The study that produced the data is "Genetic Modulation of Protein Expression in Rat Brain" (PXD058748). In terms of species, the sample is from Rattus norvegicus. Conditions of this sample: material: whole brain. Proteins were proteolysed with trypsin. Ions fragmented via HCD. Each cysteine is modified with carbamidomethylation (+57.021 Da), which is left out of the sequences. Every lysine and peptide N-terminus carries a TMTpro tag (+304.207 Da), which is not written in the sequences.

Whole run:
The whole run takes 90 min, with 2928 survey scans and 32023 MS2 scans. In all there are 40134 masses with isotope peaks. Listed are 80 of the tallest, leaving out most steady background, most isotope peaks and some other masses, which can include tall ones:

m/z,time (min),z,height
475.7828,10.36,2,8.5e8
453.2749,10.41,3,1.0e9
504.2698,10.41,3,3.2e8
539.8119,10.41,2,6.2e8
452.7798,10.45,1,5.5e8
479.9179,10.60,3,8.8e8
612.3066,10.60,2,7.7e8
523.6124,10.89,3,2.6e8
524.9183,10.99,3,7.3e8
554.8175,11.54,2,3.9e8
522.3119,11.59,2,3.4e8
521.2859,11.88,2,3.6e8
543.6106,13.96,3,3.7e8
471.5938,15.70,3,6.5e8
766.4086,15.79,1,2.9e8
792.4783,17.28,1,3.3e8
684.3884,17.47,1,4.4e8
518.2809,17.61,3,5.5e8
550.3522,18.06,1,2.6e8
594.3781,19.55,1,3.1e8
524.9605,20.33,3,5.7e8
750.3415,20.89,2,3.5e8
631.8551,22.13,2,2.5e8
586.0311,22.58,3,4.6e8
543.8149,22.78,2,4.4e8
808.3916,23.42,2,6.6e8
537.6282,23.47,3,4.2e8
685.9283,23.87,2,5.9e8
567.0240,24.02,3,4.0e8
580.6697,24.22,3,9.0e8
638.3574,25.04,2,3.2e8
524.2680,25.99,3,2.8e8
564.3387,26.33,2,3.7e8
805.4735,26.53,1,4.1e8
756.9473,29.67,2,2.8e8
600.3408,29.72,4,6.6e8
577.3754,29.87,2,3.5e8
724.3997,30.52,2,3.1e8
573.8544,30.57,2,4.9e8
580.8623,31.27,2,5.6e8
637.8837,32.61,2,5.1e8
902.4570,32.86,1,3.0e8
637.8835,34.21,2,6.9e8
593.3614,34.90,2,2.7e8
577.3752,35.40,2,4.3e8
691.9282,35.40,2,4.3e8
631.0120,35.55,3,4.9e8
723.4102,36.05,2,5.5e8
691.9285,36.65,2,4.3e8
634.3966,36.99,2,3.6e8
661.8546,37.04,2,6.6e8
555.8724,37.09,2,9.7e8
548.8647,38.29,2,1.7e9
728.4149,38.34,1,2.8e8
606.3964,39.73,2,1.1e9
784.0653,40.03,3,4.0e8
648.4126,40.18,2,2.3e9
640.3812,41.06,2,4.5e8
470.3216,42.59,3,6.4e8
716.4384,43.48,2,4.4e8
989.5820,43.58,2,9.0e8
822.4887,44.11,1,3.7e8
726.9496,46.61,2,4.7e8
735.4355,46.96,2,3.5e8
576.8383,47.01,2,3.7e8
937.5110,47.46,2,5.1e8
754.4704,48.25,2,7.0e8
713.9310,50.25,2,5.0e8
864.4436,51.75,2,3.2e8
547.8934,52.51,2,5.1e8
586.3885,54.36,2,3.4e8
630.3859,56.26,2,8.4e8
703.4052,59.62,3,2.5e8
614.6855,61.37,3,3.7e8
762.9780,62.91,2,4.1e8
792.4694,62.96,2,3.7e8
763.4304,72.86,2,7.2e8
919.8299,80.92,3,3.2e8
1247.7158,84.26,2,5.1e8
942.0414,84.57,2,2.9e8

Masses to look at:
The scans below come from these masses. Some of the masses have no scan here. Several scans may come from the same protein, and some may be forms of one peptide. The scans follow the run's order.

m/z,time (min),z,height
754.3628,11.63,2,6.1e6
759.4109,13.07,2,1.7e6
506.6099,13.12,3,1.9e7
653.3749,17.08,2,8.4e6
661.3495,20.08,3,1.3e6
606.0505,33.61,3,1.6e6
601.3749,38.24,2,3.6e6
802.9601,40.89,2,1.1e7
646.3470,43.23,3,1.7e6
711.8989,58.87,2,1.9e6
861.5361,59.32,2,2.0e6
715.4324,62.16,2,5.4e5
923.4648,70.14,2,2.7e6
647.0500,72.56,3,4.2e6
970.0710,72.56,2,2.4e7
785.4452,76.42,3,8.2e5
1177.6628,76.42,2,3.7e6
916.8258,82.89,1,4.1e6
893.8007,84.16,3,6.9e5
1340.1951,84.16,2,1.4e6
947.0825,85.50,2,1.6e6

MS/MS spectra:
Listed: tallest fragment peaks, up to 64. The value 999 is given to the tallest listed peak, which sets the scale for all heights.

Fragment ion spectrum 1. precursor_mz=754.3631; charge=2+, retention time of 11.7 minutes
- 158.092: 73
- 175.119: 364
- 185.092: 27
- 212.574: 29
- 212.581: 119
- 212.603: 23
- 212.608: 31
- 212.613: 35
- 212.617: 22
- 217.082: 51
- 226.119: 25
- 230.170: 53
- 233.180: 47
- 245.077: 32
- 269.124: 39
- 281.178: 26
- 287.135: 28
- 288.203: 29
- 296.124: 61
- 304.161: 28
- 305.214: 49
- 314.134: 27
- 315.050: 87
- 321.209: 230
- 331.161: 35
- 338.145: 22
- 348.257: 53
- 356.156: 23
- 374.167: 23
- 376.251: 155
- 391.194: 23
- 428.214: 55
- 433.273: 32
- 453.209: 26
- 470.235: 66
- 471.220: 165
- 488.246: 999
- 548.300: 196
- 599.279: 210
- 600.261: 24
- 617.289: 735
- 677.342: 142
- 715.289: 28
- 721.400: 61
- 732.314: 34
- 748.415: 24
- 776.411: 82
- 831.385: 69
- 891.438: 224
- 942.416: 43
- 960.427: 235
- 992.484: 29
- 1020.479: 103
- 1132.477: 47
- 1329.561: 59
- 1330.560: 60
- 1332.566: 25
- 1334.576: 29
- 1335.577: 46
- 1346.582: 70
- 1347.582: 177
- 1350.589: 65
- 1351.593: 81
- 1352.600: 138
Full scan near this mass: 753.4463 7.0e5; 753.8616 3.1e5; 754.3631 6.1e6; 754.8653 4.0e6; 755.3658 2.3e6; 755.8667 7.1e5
Peak assignments:
mz,ion
175.119,y(1)
304.161,y(2)
391.194,y(3)
488.246,y(4)
617.289,y(5)
732.314,y(6)
831.385,y(7)
960.427,y(8)
1132.477,y(10)
376.251,b(1)
433.273,b(2)
548.300,b(3)
677.342,b(4)
776.411,b(5)
891.438,b(6)
1020.479,b(7)
158.092,y(1)-NH3
287.135,y(2)-NH3
374.167,y(3)-NH3
470.235,y(4)-H2O
471.220,y(4)-NH3
599.279,y(5)-H2O
600.261,y(5)-NH3
715.289,y(6)-NH3
942.416,y(8)-H2O
348.257,a(1)
748.415,a(5)
992.484,a(7)
185.092,int(PS)
217.082,int(SE)
245.077,int(DE)
296.124,int(EPS-H2O)
314.134,int(EPS)
305.214,whole tag
Leading candidate: AGDEVDEPSER
Confidence: near certain

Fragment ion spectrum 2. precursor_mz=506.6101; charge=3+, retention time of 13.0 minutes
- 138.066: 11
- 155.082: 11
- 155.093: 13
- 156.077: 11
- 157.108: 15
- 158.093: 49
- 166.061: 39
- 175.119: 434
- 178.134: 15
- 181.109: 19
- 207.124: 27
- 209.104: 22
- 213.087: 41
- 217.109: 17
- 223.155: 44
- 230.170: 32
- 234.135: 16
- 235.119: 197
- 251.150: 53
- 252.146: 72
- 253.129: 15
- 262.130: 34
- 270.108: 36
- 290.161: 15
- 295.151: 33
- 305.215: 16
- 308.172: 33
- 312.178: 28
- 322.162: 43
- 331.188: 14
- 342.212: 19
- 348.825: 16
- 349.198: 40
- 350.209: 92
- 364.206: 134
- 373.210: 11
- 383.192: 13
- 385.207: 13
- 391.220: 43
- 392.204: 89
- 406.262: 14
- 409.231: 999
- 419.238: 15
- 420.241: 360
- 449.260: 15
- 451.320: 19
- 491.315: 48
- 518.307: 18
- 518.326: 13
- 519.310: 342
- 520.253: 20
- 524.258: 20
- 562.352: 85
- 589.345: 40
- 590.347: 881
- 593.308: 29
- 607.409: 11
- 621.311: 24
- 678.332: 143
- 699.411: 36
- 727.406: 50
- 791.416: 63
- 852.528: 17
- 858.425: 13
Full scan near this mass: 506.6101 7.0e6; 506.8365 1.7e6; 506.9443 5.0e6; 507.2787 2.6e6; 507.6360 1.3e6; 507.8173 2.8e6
Peak assignments:
mz,ion
175.119,y(1)
312.178,y(2)
409.231,y(3)
524.258,y(4)
621.311,y(5)
678.332,y(6)
791.416,y(7)
420.241,b(1)
519.310,b(2)
590.347,b(3)
727.406,b(4)
364.206,b(4)++
449.260,b(6)++
157.108,y(1)-H2O
158.093,y(1)-NH3
295.151,y(2)-NH3
391.220,y(3)-H2O
392.204,y(3)-NH3
491.315,a(2)
562.352,a(3)
699.411,a(4)
155.082,int(GP)
181.109,int(AH-CO)
207.124,int(PH-CO)
209.104,int(AH)
213.087,int(PD)
223.155,int(HL-CO)
235.119,int(PH)
251.150,int(HL)
270.108,int(GPD)
308.172,int(VAH)
383.192,int(LGPD)
305.215,whole tag
Leading candidate: DVAHLGPDPHR
Confidence: near certain

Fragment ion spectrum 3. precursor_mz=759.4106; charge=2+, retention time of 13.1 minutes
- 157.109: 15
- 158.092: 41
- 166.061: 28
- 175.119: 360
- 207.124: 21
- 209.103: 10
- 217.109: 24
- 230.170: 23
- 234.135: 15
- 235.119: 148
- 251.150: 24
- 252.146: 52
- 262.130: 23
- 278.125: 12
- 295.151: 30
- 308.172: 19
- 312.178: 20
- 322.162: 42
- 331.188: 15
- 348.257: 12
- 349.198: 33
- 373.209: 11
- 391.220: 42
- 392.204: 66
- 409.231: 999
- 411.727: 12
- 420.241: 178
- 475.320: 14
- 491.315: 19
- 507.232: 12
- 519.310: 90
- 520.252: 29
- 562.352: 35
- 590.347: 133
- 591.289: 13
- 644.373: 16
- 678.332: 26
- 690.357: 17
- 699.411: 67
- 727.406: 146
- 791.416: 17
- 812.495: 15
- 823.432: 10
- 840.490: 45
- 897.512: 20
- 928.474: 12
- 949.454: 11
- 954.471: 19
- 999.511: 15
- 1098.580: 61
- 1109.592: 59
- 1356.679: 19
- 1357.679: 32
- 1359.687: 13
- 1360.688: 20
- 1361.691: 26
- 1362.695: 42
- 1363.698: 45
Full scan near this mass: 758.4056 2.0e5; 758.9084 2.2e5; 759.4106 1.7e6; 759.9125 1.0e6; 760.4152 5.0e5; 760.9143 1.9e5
Same neutral mass as scan 2, in a different charge state and at about the same time. Shared peaks include scan 2's b(2), b(3), b(4), y(1), y(2), y(3), y(6) and y(7).
Peak assignments:
mz,ion
175.119,y(1)
312.178,y(2)
409.231,y(3)
678.332,y(6)
791.416,y(7)
928.474,y(8)
999.511,y(9)
1098.580,y(10)
420.241,b(1)
519.310,b(2)
590.347,b(3)
727.406,b(4)
840.490,b(5)
897.512,b(6)
1109.592,b(8)
157.109,y(1)-H2O
158.092,y(1)-NH3
295.151,y(2)-NH3
391.220,y(3)-H2O
392.204,y(3)-NH3
507.232,y(4)-NH3
491.315,a(2)
562.352,a(3)
699.411,a(4)
812.495,a(5)
207.124,int(PH-CO)
209.103,int(AH)
235.119,int(PH)
251.150,int(HL)
308.172,int(VAH)
Leading candidate: DVAHLGPDPHR
Confidence: near certain

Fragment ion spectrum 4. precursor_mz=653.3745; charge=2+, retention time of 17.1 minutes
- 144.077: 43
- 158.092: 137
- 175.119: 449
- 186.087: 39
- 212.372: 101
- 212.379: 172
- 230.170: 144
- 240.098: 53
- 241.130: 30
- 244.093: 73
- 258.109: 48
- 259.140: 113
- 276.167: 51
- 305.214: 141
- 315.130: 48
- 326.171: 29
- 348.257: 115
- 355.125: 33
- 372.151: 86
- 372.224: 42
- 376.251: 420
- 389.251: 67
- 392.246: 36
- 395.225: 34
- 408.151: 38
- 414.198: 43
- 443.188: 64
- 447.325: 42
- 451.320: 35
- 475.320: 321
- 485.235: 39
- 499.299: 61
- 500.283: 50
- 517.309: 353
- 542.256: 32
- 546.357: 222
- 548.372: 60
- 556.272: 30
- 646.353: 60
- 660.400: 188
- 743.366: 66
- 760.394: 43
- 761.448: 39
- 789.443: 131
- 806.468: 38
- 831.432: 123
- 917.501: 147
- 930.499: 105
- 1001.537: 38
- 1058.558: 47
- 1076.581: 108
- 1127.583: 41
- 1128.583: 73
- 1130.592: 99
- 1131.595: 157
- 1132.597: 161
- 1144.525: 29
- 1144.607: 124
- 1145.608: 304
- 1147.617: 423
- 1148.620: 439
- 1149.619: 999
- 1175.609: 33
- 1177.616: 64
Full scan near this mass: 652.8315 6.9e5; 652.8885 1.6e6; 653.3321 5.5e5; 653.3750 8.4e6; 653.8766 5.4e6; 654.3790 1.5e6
Peak assignments:
mz,ion
175.119,y(1)
276.167,y(2)
389.251,y(3)
517.309,y(4)
646.353,y(5)
760.394,y(6)
831.432,y(7)
930.499,y(8)
376.251,b(1)
475.320,b(2)
546.357,b(3)
660.400,b(4)
789.443,b(5)
917.501,b(6)
158.092,y(1)-NH3
259.140,y(2)-NH3
372.224,y(3)-NH3
499.299,y(4)-H2O
500.283,y(4)-NH3
743.366,y(6)-NH3
348.257,a(1)
447.325,a(2)
761.448,a(5)
186.087,int(AN)
240.098,int(EQ-H2O)
244.093,int(NE)
258.109,int(EQ)
315.130,int(ANE)
372.151,int(NEQ)
414.198,int(VANE)
443.188,int(ANEQ)
485.235,int(NEQL)
305.214,whole tag
Leading candidate: AVANEQLTR
Confidence: near certain

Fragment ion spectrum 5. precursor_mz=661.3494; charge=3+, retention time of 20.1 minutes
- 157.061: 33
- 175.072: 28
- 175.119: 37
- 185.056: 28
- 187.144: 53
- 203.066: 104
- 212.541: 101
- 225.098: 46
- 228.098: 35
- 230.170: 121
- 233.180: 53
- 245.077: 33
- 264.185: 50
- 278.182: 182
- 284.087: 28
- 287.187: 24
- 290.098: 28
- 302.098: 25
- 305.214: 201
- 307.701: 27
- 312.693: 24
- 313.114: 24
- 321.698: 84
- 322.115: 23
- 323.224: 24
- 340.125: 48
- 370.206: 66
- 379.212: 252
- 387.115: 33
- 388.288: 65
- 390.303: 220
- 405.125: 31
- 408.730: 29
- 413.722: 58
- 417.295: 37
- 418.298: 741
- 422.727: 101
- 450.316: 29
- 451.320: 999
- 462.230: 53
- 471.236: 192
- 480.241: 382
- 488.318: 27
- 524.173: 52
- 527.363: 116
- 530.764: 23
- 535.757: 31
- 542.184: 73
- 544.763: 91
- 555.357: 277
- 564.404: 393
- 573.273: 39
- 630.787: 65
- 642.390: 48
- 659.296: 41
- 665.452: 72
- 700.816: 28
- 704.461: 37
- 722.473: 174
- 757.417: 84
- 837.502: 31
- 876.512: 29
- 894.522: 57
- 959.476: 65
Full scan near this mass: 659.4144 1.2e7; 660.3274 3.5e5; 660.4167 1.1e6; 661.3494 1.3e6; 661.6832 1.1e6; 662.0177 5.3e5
Peak assignments:
mz,ion
451.320,y(1)
564.404,y(2)
665.452,y(3)
722.473,y(4)
837.502,y(5)
894.522,y(6)
418.298,b(1)
555.357,b(2)
278.182,b(2)++
642.390,b(3)
321.698,b(3)++
757.417,b(4)
379.212,b(4)++
422.727,b(5)++
959.476,b(6)
480.241,b(6)++
544.763,b(7)++
573.273,b(8)++
630.787,b(9)++
659.296,b(10)++
704.461,y(4)-H2O
876.512,y(6)-H2O
312.693,b(3)-H2O++
370.206,b(4)-H2O++
413.722,b(5)-H2O++
471.236,b(6)-H2O++
535.757,b(7)-H2O++
700.816,b(11)-H2O++
390.303,a(1)
527.363,a(2)
175.072,int(SD-CO)
185.056,int(SD-H2O)
203.066,int(SD)
225.098,int(HS)
245.077,int(DE)
284.087,int(DEG-H2O)
290.098,int(SDS)
302.098,int(DEG)
322.115,int(HSD-H2O)
340.125,int(HSD)
405.125,int(SDSD)
305.214,whole tag
Leading candidate: IHSDSDEGDGTIK
Confidence: near certain

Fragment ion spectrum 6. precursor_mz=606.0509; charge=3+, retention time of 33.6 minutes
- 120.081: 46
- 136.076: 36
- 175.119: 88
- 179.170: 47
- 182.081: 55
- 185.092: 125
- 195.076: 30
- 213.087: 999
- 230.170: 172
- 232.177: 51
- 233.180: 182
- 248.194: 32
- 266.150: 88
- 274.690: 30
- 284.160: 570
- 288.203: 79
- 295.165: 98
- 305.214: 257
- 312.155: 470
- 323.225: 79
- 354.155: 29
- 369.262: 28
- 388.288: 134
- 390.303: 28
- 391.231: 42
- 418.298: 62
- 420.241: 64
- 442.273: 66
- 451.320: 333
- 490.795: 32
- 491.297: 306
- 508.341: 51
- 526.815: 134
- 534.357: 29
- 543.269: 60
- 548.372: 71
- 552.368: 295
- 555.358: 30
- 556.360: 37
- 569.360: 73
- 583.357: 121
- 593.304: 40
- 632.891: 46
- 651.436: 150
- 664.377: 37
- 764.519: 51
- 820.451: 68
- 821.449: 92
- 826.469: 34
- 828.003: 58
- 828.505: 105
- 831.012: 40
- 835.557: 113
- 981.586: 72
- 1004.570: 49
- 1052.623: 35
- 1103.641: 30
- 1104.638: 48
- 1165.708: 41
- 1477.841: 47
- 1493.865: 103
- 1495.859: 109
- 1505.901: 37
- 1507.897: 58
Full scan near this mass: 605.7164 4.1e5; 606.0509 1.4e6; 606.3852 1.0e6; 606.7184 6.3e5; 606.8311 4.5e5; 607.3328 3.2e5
Peak assignments:
mz,ion
451.320,y(1)
552.368,y(2)
651.436,y(3)
369.262,b(1)++
1165.708,b(5)
583.357,b(5)++
632.891,b(6)++
534.357,y(2)-H2O
305.214,whole tag
Leading candidate: KEEVAVTK
Confidence: toss-up

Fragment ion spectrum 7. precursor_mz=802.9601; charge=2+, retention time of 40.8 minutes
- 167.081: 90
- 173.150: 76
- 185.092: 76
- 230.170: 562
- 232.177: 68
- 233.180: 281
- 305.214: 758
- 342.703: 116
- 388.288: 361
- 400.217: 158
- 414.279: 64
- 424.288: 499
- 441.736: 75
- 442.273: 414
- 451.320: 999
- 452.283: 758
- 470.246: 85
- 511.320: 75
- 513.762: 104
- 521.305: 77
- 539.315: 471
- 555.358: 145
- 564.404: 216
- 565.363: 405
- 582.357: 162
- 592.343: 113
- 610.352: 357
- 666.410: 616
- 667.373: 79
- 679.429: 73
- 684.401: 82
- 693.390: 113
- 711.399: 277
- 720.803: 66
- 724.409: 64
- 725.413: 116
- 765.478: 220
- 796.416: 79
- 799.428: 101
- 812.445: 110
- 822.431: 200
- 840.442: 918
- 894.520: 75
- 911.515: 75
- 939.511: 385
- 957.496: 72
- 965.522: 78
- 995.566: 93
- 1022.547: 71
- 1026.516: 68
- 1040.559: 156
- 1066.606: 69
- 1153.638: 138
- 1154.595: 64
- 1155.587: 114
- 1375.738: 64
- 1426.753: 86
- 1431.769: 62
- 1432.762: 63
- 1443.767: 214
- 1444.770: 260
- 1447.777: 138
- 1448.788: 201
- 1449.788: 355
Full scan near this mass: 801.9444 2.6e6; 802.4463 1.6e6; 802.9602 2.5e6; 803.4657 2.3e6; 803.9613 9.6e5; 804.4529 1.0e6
Peak assignments:
mz,ion
451.320,y(1)
565.363,y(2)
666.410,y(3)
765.478,y(4)
894.520,y(5)
995.566,y(6)
1066.606,y(7)
1153.638,y(8)
452.283,b(1)
539.315,b(2)
610.352,b(3)
711.399,b(4)
840.442,b(5)
939.511,b(6)
1040.559,b(7)
1154.595,b(8)
521.305,b(2)-H2O
592.343,b(3)-H2O
693.390,b(4)-H2O
822.431,b(5)-H2O
1022.547,b(7)-H2O
424.288,a(1)
511.320,a(2)
582.357,a(3)
812.445,a(5)
911.515,a(6)
305.214,whole tag
Leading candidate: FSATEVTNK
Confidence: near certain

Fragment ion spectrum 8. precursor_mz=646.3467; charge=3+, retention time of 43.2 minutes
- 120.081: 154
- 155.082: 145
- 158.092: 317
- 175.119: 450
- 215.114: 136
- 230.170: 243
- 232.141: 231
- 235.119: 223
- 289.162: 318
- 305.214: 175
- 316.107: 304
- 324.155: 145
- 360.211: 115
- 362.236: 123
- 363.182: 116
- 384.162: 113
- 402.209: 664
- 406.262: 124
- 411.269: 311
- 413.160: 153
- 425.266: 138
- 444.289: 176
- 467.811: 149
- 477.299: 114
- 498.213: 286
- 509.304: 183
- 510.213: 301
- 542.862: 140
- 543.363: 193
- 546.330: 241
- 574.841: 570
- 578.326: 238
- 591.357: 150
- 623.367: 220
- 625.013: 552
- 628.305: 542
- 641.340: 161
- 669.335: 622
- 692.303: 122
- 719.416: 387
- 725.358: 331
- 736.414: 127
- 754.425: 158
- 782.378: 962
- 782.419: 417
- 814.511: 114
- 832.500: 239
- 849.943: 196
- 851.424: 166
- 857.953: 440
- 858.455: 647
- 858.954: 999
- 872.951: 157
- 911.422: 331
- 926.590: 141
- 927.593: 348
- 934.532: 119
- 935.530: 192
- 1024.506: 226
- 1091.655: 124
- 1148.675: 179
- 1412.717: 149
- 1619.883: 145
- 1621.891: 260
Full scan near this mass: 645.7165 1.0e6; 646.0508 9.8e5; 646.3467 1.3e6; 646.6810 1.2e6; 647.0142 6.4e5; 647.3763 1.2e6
Peak assignments:
mz,ion
175.119,y(1)
232.141,y(2)
692.303,y(6)
425.266,b(4)++
1091.655,b(6)
546.330,b(6)++
1148.675,b(7)
574.841,b(7)++
623.367,b(8)++
736.414,b(10)++
158.092,y(1)-NH3
215.114,y(2)-NH3
402.209,y(4)-CH4SO
628.305,y(6)-CH4SO
725.358,y(7)-CH4SO
782.378,y(8)-CH4SO
911.422,y(9)-CH4SO
1024.506,y(10)-CH4SO
1412.717,y(13)-CH4SO
591.357,b(2)-NH3
719.416,b(3)-NH3
360.211,b(3)-NH3++
832.500,b(4)-NH3
872.951,b(13)-H2O++
625.013,parent-CH4SO+++
324.155,int(PPE)
120.081,Imm-F
305.214,whole tag
Leading candidate: RFQLLEGPPESM(+15.99)GR
Confidence: near certain

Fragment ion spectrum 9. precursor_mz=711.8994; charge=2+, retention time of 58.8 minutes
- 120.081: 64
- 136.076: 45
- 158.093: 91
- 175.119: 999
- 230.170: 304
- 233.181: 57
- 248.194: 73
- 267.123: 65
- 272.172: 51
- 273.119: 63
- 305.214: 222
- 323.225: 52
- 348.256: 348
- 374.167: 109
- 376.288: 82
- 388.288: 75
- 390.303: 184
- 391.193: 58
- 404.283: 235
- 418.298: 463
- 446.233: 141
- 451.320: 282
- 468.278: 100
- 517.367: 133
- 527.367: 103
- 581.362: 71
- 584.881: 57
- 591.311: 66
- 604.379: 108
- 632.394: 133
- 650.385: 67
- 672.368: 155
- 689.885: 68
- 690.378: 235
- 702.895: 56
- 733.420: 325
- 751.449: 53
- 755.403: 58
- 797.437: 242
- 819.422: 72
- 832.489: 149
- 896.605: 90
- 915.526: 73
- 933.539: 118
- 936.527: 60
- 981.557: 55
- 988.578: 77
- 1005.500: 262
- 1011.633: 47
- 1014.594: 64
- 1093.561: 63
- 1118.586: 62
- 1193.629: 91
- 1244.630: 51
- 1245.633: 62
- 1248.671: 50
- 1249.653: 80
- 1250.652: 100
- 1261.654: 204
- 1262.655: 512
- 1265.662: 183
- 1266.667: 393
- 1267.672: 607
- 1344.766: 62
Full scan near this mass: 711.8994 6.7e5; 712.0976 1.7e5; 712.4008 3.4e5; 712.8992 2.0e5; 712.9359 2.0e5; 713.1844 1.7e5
Peak assignments:
mz,ion
175.119,y(1)
391.193,y(3)
591.311,y(5)
690.378,y(6)
819.422,y(7)
1005.500,y(8)
418.298,b(1)
604.379,b(2)
733.420,b(3)
832.489,b(4)
933.539,b(5)
1248.671,b(8)
158.093,y(1)-NH3
273.119,y(2)-NH3
374.167,y(3)-NH3
672.368,y(6)-H2O
915.526,b(5)-H2O
1014.594,b(6)-H2O
390.303,a(1)
702.895,parent-H2O++
305.214,whole tag
Leading candidate: LWEVTVTDR
Confidence: near certain

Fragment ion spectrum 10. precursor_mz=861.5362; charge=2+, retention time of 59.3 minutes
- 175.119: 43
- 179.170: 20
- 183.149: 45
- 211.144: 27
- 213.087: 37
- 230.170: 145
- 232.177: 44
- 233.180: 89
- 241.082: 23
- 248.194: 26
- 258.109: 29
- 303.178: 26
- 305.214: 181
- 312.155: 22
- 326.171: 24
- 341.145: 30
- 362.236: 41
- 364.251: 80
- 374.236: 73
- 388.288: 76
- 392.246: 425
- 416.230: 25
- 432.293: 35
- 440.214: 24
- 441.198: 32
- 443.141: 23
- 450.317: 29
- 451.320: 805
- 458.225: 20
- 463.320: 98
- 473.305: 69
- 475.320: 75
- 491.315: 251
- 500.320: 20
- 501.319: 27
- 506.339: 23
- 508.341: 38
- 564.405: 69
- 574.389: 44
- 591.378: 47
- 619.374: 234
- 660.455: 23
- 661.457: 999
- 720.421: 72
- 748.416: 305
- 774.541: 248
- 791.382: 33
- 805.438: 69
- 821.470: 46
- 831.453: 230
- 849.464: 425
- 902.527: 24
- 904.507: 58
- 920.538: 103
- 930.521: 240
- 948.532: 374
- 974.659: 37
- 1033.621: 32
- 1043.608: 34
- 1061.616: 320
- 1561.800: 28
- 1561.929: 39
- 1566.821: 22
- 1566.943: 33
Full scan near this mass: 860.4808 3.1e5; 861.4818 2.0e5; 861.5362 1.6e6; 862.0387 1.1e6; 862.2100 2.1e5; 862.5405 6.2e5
Peak assignments:
mz,ion
451.320,y(1)
564.405,y(2)
661.457,y(3)
774.541,y(4)
974.659,y(6)
392.246,b(1)
491.315,b(2)
619.374,b(3)
748.416,b(4)
849.464,b(5)
948.532,b(6)
1061.616,b(7)
473.305,b(2)-H2O
831.453,b(5)-H2O
930.521,b(6)-H2O
1043.608,b(7)-H2O
364.251,a(1)
463.320,a(2)
591.378,a(3)
720.421,a(4)
821.470,a(5)
920.538,a(6)
1033.621,a(7)
183.149,int(LP-CO)
211.144,int(LP)
258.109,int(QE)
458.225,int(VQET)
305.214,whole tag
Leading candidate: SVQETVLPIK
Confidence: near certain

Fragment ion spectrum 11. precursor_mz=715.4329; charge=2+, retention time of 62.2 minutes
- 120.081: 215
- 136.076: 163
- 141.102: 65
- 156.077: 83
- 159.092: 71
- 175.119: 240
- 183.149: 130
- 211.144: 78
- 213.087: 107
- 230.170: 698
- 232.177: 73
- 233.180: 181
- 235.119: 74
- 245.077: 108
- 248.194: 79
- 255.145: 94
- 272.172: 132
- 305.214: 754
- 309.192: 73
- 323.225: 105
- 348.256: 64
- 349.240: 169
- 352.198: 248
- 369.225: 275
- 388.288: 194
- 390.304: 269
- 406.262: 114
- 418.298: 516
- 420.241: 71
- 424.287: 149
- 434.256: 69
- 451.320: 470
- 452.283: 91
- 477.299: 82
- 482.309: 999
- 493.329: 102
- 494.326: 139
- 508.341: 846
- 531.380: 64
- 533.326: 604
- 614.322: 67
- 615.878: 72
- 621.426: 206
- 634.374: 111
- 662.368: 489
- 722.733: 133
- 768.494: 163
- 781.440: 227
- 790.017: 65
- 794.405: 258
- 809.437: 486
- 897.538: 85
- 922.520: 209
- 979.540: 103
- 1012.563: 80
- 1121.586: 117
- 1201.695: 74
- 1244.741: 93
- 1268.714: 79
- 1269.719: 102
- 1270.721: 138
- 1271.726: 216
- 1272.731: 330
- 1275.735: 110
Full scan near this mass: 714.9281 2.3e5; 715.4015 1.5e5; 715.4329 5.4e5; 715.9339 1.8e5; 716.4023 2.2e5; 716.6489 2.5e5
Peak assignments:
mz,ion
451.320,y(1)
508.341,y(2)
621.426,y(3)
768.494,y(4)
897.538,y(5)
1012.563,y(6)
418.298,b(1)
533.326,b(2)
662.368,b(3)
809.437,b(4)
922.520,b(5)
979.540,b(6)
390.304,a(1)
634.374,a(3)
781.440,a(4)
120.081,Imm-F
305.214,whole tag
Leading candidate: IDEFIGK
Confidence: near certain

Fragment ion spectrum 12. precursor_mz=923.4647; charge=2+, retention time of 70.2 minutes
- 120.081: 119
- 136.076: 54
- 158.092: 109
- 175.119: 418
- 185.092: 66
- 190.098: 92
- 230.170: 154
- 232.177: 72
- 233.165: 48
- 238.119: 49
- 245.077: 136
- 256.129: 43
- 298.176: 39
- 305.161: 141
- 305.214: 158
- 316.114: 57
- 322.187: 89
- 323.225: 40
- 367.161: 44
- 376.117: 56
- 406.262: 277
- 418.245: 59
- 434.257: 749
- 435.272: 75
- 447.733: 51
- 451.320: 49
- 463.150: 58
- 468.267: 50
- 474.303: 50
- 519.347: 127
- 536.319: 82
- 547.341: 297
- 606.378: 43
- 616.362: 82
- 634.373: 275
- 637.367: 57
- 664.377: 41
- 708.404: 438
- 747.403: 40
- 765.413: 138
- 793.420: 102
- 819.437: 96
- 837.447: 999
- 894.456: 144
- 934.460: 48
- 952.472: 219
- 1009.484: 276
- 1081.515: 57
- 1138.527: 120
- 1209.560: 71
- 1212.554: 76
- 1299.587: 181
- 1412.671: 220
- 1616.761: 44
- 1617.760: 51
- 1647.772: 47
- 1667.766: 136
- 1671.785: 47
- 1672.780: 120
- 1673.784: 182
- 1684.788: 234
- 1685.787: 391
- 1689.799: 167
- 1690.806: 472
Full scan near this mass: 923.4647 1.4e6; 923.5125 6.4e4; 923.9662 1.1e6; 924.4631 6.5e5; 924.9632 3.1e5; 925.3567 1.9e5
Peak assignments:
mz,ion
175.119,y(1)
322.187,y(2)
435.272,y(3)
536.319,y(4)
637.367,y(5)
708.404,y(6)
837.447,y(7)
952.472,y(8)
1081.515,y(9)
1212.554,y(10)
1299.587,y(11)
1412.671,y(12)
434.257,b(1)
547.341,b(2)
634.373,b(3)
765.413,b(4)
894.456,b(5)
1009.484,b(6)
1138.527,b(7)
1209.560,b(8)
158.092,y(1)-NH3
305.161,y(2)-NH3
418.245,y(3)-NH3
819.437,y(7)-H2O
934.460,y(8)-H2O
616.362,b(3)-H2O
747.403,b(4)-H2O
406.262,a(1)
519.347,a(2)
606.378,a(3)
245.077,int(ED)
316.114,int(DEA)
376.117,int(MED)
463.150,int(SMED)
120.081,Imm-F
305.214,whole tag
Leading candidate: EISMEDEATTLFR
Confidence: near certain

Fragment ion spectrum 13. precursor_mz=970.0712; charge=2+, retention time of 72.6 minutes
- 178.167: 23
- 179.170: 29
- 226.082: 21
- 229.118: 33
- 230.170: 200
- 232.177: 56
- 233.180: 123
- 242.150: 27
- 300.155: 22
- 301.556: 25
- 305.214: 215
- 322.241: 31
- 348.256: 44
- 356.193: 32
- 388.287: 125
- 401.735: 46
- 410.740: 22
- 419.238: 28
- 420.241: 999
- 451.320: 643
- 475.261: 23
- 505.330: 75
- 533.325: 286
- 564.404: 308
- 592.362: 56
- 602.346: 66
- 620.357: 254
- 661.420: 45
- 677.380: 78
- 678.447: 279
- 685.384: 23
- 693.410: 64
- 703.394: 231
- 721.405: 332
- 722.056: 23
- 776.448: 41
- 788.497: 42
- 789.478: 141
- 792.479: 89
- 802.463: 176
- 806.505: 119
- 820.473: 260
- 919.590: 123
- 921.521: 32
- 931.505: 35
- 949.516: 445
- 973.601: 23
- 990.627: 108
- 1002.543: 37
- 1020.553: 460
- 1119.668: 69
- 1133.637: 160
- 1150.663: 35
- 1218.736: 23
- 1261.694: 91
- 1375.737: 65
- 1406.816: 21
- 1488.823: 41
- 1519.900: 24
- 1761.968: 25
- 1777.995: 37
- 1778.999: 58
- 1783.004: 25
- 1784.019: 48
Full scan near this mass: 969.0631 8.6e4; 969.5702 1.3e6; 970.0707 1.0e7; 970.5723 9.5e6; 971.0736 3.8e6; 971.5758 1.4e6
Peak assignments:
mz,ion
451.320,y(1)
564.404,y(2)
678.447,y(3)
806.505,y(4)
919.590,y(5)
990.627,y(6)
1119.668,y(7)
1218.736,y(8)
1406.816,y(10)
1519.900,y(11)
420.241,b(1)
533.325,b(2)
620.357,b(3)
721.405,b(4)
820.473,b(5)
949.516,b(6)
1020.553,b(7)
1133.637,b(8)
1261.694,b(9)
1375.737,b(10)
1488.823,b(11)
661.420,y(3)-NH3
788.497,y(4)-H2O
789.478,y(4)-NH3
973.601,y(6)-NH3
602.346,b(3)-H2O
703.394,b(4)-H2O
802.463,b(5)-H2O
931.505,b(6)-H2O
1002.543,b(7)-H2O
505.330,a(2)
592.362,a(3)
693.410,a(4)
792.479,a(5)
921.521,a(6)
229.118,int(VE)
242.150,int(LQ)
300.155,int(VEA)
356.193,int(LQN)
305.214,whole tag
Leading candidate: DLSTVEALQNLK
Confidence: near certain

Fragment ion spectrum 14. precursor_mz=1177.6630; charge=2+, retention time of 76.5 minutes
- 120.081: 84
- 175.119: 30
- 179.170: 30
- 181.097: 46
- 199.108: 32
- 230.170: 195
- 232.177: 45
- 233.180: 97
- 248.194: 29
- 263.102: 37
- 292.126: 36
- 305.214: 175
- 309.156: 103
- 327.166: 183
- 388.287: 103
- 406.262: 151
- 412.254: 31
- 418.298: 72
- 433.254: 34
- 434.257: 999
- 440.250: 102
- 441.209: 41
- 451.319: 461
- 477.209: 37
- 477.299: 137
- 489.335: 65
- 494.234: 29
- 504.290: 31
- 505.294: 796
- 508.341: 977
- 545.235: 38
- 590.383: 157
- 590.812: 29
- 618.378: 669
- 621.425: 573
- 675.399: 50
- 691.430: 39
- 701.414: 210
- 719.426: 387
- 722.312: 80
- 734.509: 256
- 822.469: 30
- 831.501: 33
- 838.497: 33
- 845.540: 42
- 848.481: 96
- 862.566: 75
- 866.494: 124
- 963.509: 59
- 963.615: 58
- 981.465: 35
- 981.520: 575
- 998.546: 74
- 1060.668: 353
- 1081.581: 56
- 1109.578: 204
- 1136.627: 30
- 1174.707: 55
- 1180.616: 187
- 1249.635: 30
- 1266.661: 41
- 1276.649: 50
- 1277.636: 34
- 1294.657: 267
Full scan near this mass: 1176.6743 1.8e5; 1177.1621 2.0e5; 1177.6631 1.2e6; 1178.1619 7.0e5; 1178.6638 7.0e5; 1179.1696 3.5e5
Peak assignments:
mz,ion
451.319,y(1)
508.341,y(2)
621.425,y(3)
734.509,y(4)
862.566,y(5)
963.615,y(6)
1060.668,y(7)
1174.707,y(8)
434.257,b(1)
505.294,b(2)
618.378,b(3)
719.426,b(4)
866.494,b(5)
981.520,b(6)
1109.578,b(7)
1180.616,b(8)
1294.657,b(9)
845.540,y(5)-NH3
701.414,b(4)-H2O
848.481,b(5)-H2O
963.509,b(6)-H2O
1276.649,b(9)-H2O
1277.636,b(9)-NH3
406.262,a(1)
477.299,a(2)
590.383,a(3)
691.430,a(4)
838.497,a(5)
1081.581,a(7)
1266.661,a(9)
181.097,int(PT-H2O)
199.108,int(PT)
263.102,int(FD)
309.156,int(PTQ-H2O)
327.166,int(PTQ)
412.254,int(QILG)
440.250,int(PTQI)
441.209,int(NPTQ)
120.081,Imm-F
305.214,whole tag
Leading candidate: EALTFDQANPTQILGK
Confidence: near certain

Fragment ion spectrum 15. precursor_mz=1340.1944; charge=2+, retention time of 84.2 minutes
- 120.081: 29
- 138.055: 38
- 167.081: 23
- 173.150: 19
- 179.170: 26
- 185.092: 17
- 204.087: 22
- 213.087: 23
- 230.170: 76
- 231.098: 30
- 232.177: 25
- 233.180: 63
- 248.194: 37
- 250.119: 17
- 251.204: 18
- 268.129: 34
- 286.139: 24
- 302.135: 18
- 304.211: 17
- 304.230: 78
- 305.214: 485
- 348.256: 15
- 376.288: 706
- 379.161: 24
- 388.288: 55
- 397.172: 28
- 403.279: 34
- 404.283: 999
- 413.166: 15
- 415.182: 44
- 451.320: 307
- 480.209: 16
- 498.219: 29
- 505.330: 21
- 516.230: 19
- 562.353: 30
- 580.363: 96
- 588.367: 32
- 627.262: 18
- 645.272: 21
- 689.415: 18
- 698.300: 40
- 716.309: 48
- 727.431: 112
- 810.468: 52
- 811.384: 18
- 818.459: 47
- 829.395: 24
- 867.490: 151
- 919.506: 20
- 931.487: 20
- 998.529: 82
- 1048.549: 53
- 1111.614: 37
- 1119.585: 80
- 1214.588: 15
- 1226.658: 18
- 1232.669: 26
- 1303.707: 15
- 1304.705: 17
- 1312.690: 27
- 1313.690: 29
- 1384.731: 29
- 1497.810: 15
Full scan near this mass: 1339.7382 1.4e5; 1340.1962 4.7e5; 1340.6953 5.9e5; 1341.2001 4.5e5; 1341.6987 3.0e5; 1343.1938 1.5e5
Peak assignments:
mz,ion
451.320,y(1)
580.363,y(2)
727.431,y(3)
931.487,y(5)
404.283,b(1)
588.367,b(3)
689.415,b(4)
818.459,b(5)
919.506,b(6)
1048.549,b(7)
1119.585,b(8)
1232.669,b(9)
1303.707,b(10)
562.353,y(2)-H2O
810.468,y(4)-CH4SO
867.490,y(5)-CH4SO
998.529,y(6)-CH4SO
1111.614,y(7)-CH4SO
1312.690,y(9)-CH4SO
376.288,a(1)
167.081,int(PS-H2O)
185.092,int(PS)
213.087,int(TE-H2O)
231.098,int(TE)
268.129,int(PST-H2O)
286.139,int(PST)
302.135,int(TEA)
415.182,int(PSTE)
516.230,int(PSTET)
645.272,int(PSTETE)
120.081,Imm-F
305.214,whole tag
1304.705,b(10) 13C
1313.690,y(9)-CH4SO 13C
Leading candidate: VPSTETEALASNLMGM(+15.99)FEK
Confidence: very likely
Could also be: VPSTETEALASNLM(+15.99)GMFEK [long shot]
The fragments leave the site open.

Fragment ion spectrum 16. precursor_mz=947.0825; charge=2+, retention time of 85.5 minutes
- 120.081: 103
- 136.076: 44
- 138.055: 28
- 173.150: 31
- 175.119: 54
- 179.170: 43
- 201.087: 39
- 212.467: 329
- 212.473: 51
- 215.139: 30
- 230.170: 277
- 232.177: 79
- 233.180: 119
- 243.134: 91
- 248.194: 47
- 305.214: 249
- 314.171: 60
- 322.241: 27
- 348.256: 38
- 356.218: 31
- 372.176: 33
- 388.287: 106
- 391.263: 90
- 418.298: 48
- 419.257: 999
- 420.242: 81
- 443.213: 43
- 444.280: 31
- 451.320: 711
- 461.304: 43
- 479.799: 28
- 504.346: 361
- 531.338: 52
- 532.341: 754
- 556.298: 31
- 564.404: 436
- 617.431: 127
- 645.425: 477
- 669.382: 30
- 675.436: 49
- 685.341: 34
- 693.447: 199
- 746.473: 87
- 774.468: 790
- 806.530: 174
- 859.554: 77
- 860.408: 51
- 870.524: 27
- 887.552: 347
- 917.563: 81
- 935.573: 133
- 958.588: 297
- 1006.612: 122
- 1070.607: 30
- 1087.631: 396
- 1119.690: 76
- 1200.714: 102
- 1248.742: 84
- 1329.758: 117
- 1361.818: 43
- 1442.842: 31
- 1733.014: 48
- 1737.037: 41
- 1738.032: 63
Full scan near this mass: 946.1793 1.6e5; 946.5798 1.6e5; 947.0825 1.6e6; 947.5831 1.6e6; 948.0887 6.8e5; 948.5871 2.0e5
Peak assignments:
mz,ion
451.320,y(1)
564.404,y(2)
693.447,y(3)
806.530,y(4)
935.573,y(5)
1006.612,y(6)
1119.690,y(7)
1248.742,y(8)
1361.818,y(9)
419.257,b(1)
532.341,b(2)
645.425,b(3)
774.468,b(4)
887.552,b(5)
958.588,b(6)
1087.631,b(7)
1200.714,b(8)
1329.758,b(9)
1442.842,b(10)
675.436,y(3)-H2O
917.563,y(5)-H2O
870.524,b(5)-NH3
1070.607,b(7)-NH3
391.263,a(1)
504.346,a(2)
617.431,a(3)
746.473,a(4)
859.554,a(5)
201.087,int(AE)
215.139,int(IE-CO)
243.134,int(IE)
314.171,int(ELA)
356.218,int(LIE)
372.176,int(ELE)
443.213,int(ELAE)
305.214,whole tag
Leading candidate: NLIELAELELK
Confidence: near certain

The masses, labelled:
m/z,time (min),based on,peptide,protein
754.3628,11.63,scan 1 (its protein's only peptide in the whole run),AGDEVDEPSER,Zfp512 (rests on one peptide)
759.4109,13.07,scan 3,DVAHLGPDPHR,Dpysl2
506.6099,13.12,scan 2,DVAHLGPDPHR,Dpysl2
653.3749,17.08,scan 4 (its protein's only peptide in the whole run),AVANEQLTR,Chchd3 (rests on one peptide)
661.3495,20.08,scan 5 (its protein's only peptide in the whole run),IHSDSDEGDGTIK,Cdh22 (rests on one peptide)
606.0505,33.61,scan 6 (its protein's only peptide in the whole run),KEEVAVTK (uncertain),"RCG46945 (A6IXA0), if the peptide is right (rests on one peptide)"
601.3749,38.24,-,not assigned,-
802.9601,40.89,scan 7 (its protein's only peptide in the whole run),FSATEVTNK,Ccar2 (rests on one peptide)
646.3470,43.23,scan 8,RFQLLEGPPESM(+15.99)GR,Gdi1
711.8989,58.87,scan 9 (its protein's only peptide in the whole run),LWEVTVTDR,Nkiras1 (rests on one peptide)
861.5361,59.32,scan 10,SVQETVLPIK,Mecp2
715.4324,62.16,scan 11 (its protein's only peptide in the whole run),IDEFIGK,Zpr1 (rests on one peptide)
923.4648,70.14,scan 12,EISMEDEATTLFR,Rasa1
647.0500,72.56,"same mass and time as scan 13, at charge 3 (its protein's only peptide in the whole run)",DLSTVEALQNLK,Anp32e (rests on one peptide)
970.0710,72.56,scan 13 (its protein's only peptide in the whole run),DLSTVEALQNLK,Anp32e (rests on one peptide)
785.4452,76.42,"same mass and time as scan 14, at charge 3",EALTFDQANPTQILGK,Plaa
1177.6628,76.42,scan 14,EALTFDQANPTQILGK,Plaa
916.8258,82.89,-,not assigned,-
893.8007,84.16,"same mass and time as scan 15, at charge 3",VPSTETEALASNLMGM(+15.99)FEK (site uncertain),Gdi1
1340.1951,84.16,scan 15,VPSTETEALASNLMGM(+15.99)FEK (site uncertain),Gdi1
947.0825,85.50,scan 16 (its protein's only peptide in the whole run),NLIELAELELK,Snx32 (rests on one peptide)

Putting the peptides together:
- Scans 8 and 15: 2 peptides of Rab GDP dissociation inhibitor alpha (Gdi1, P50398). These scans cover residues 55-68 and 119-137 of its 447 residues.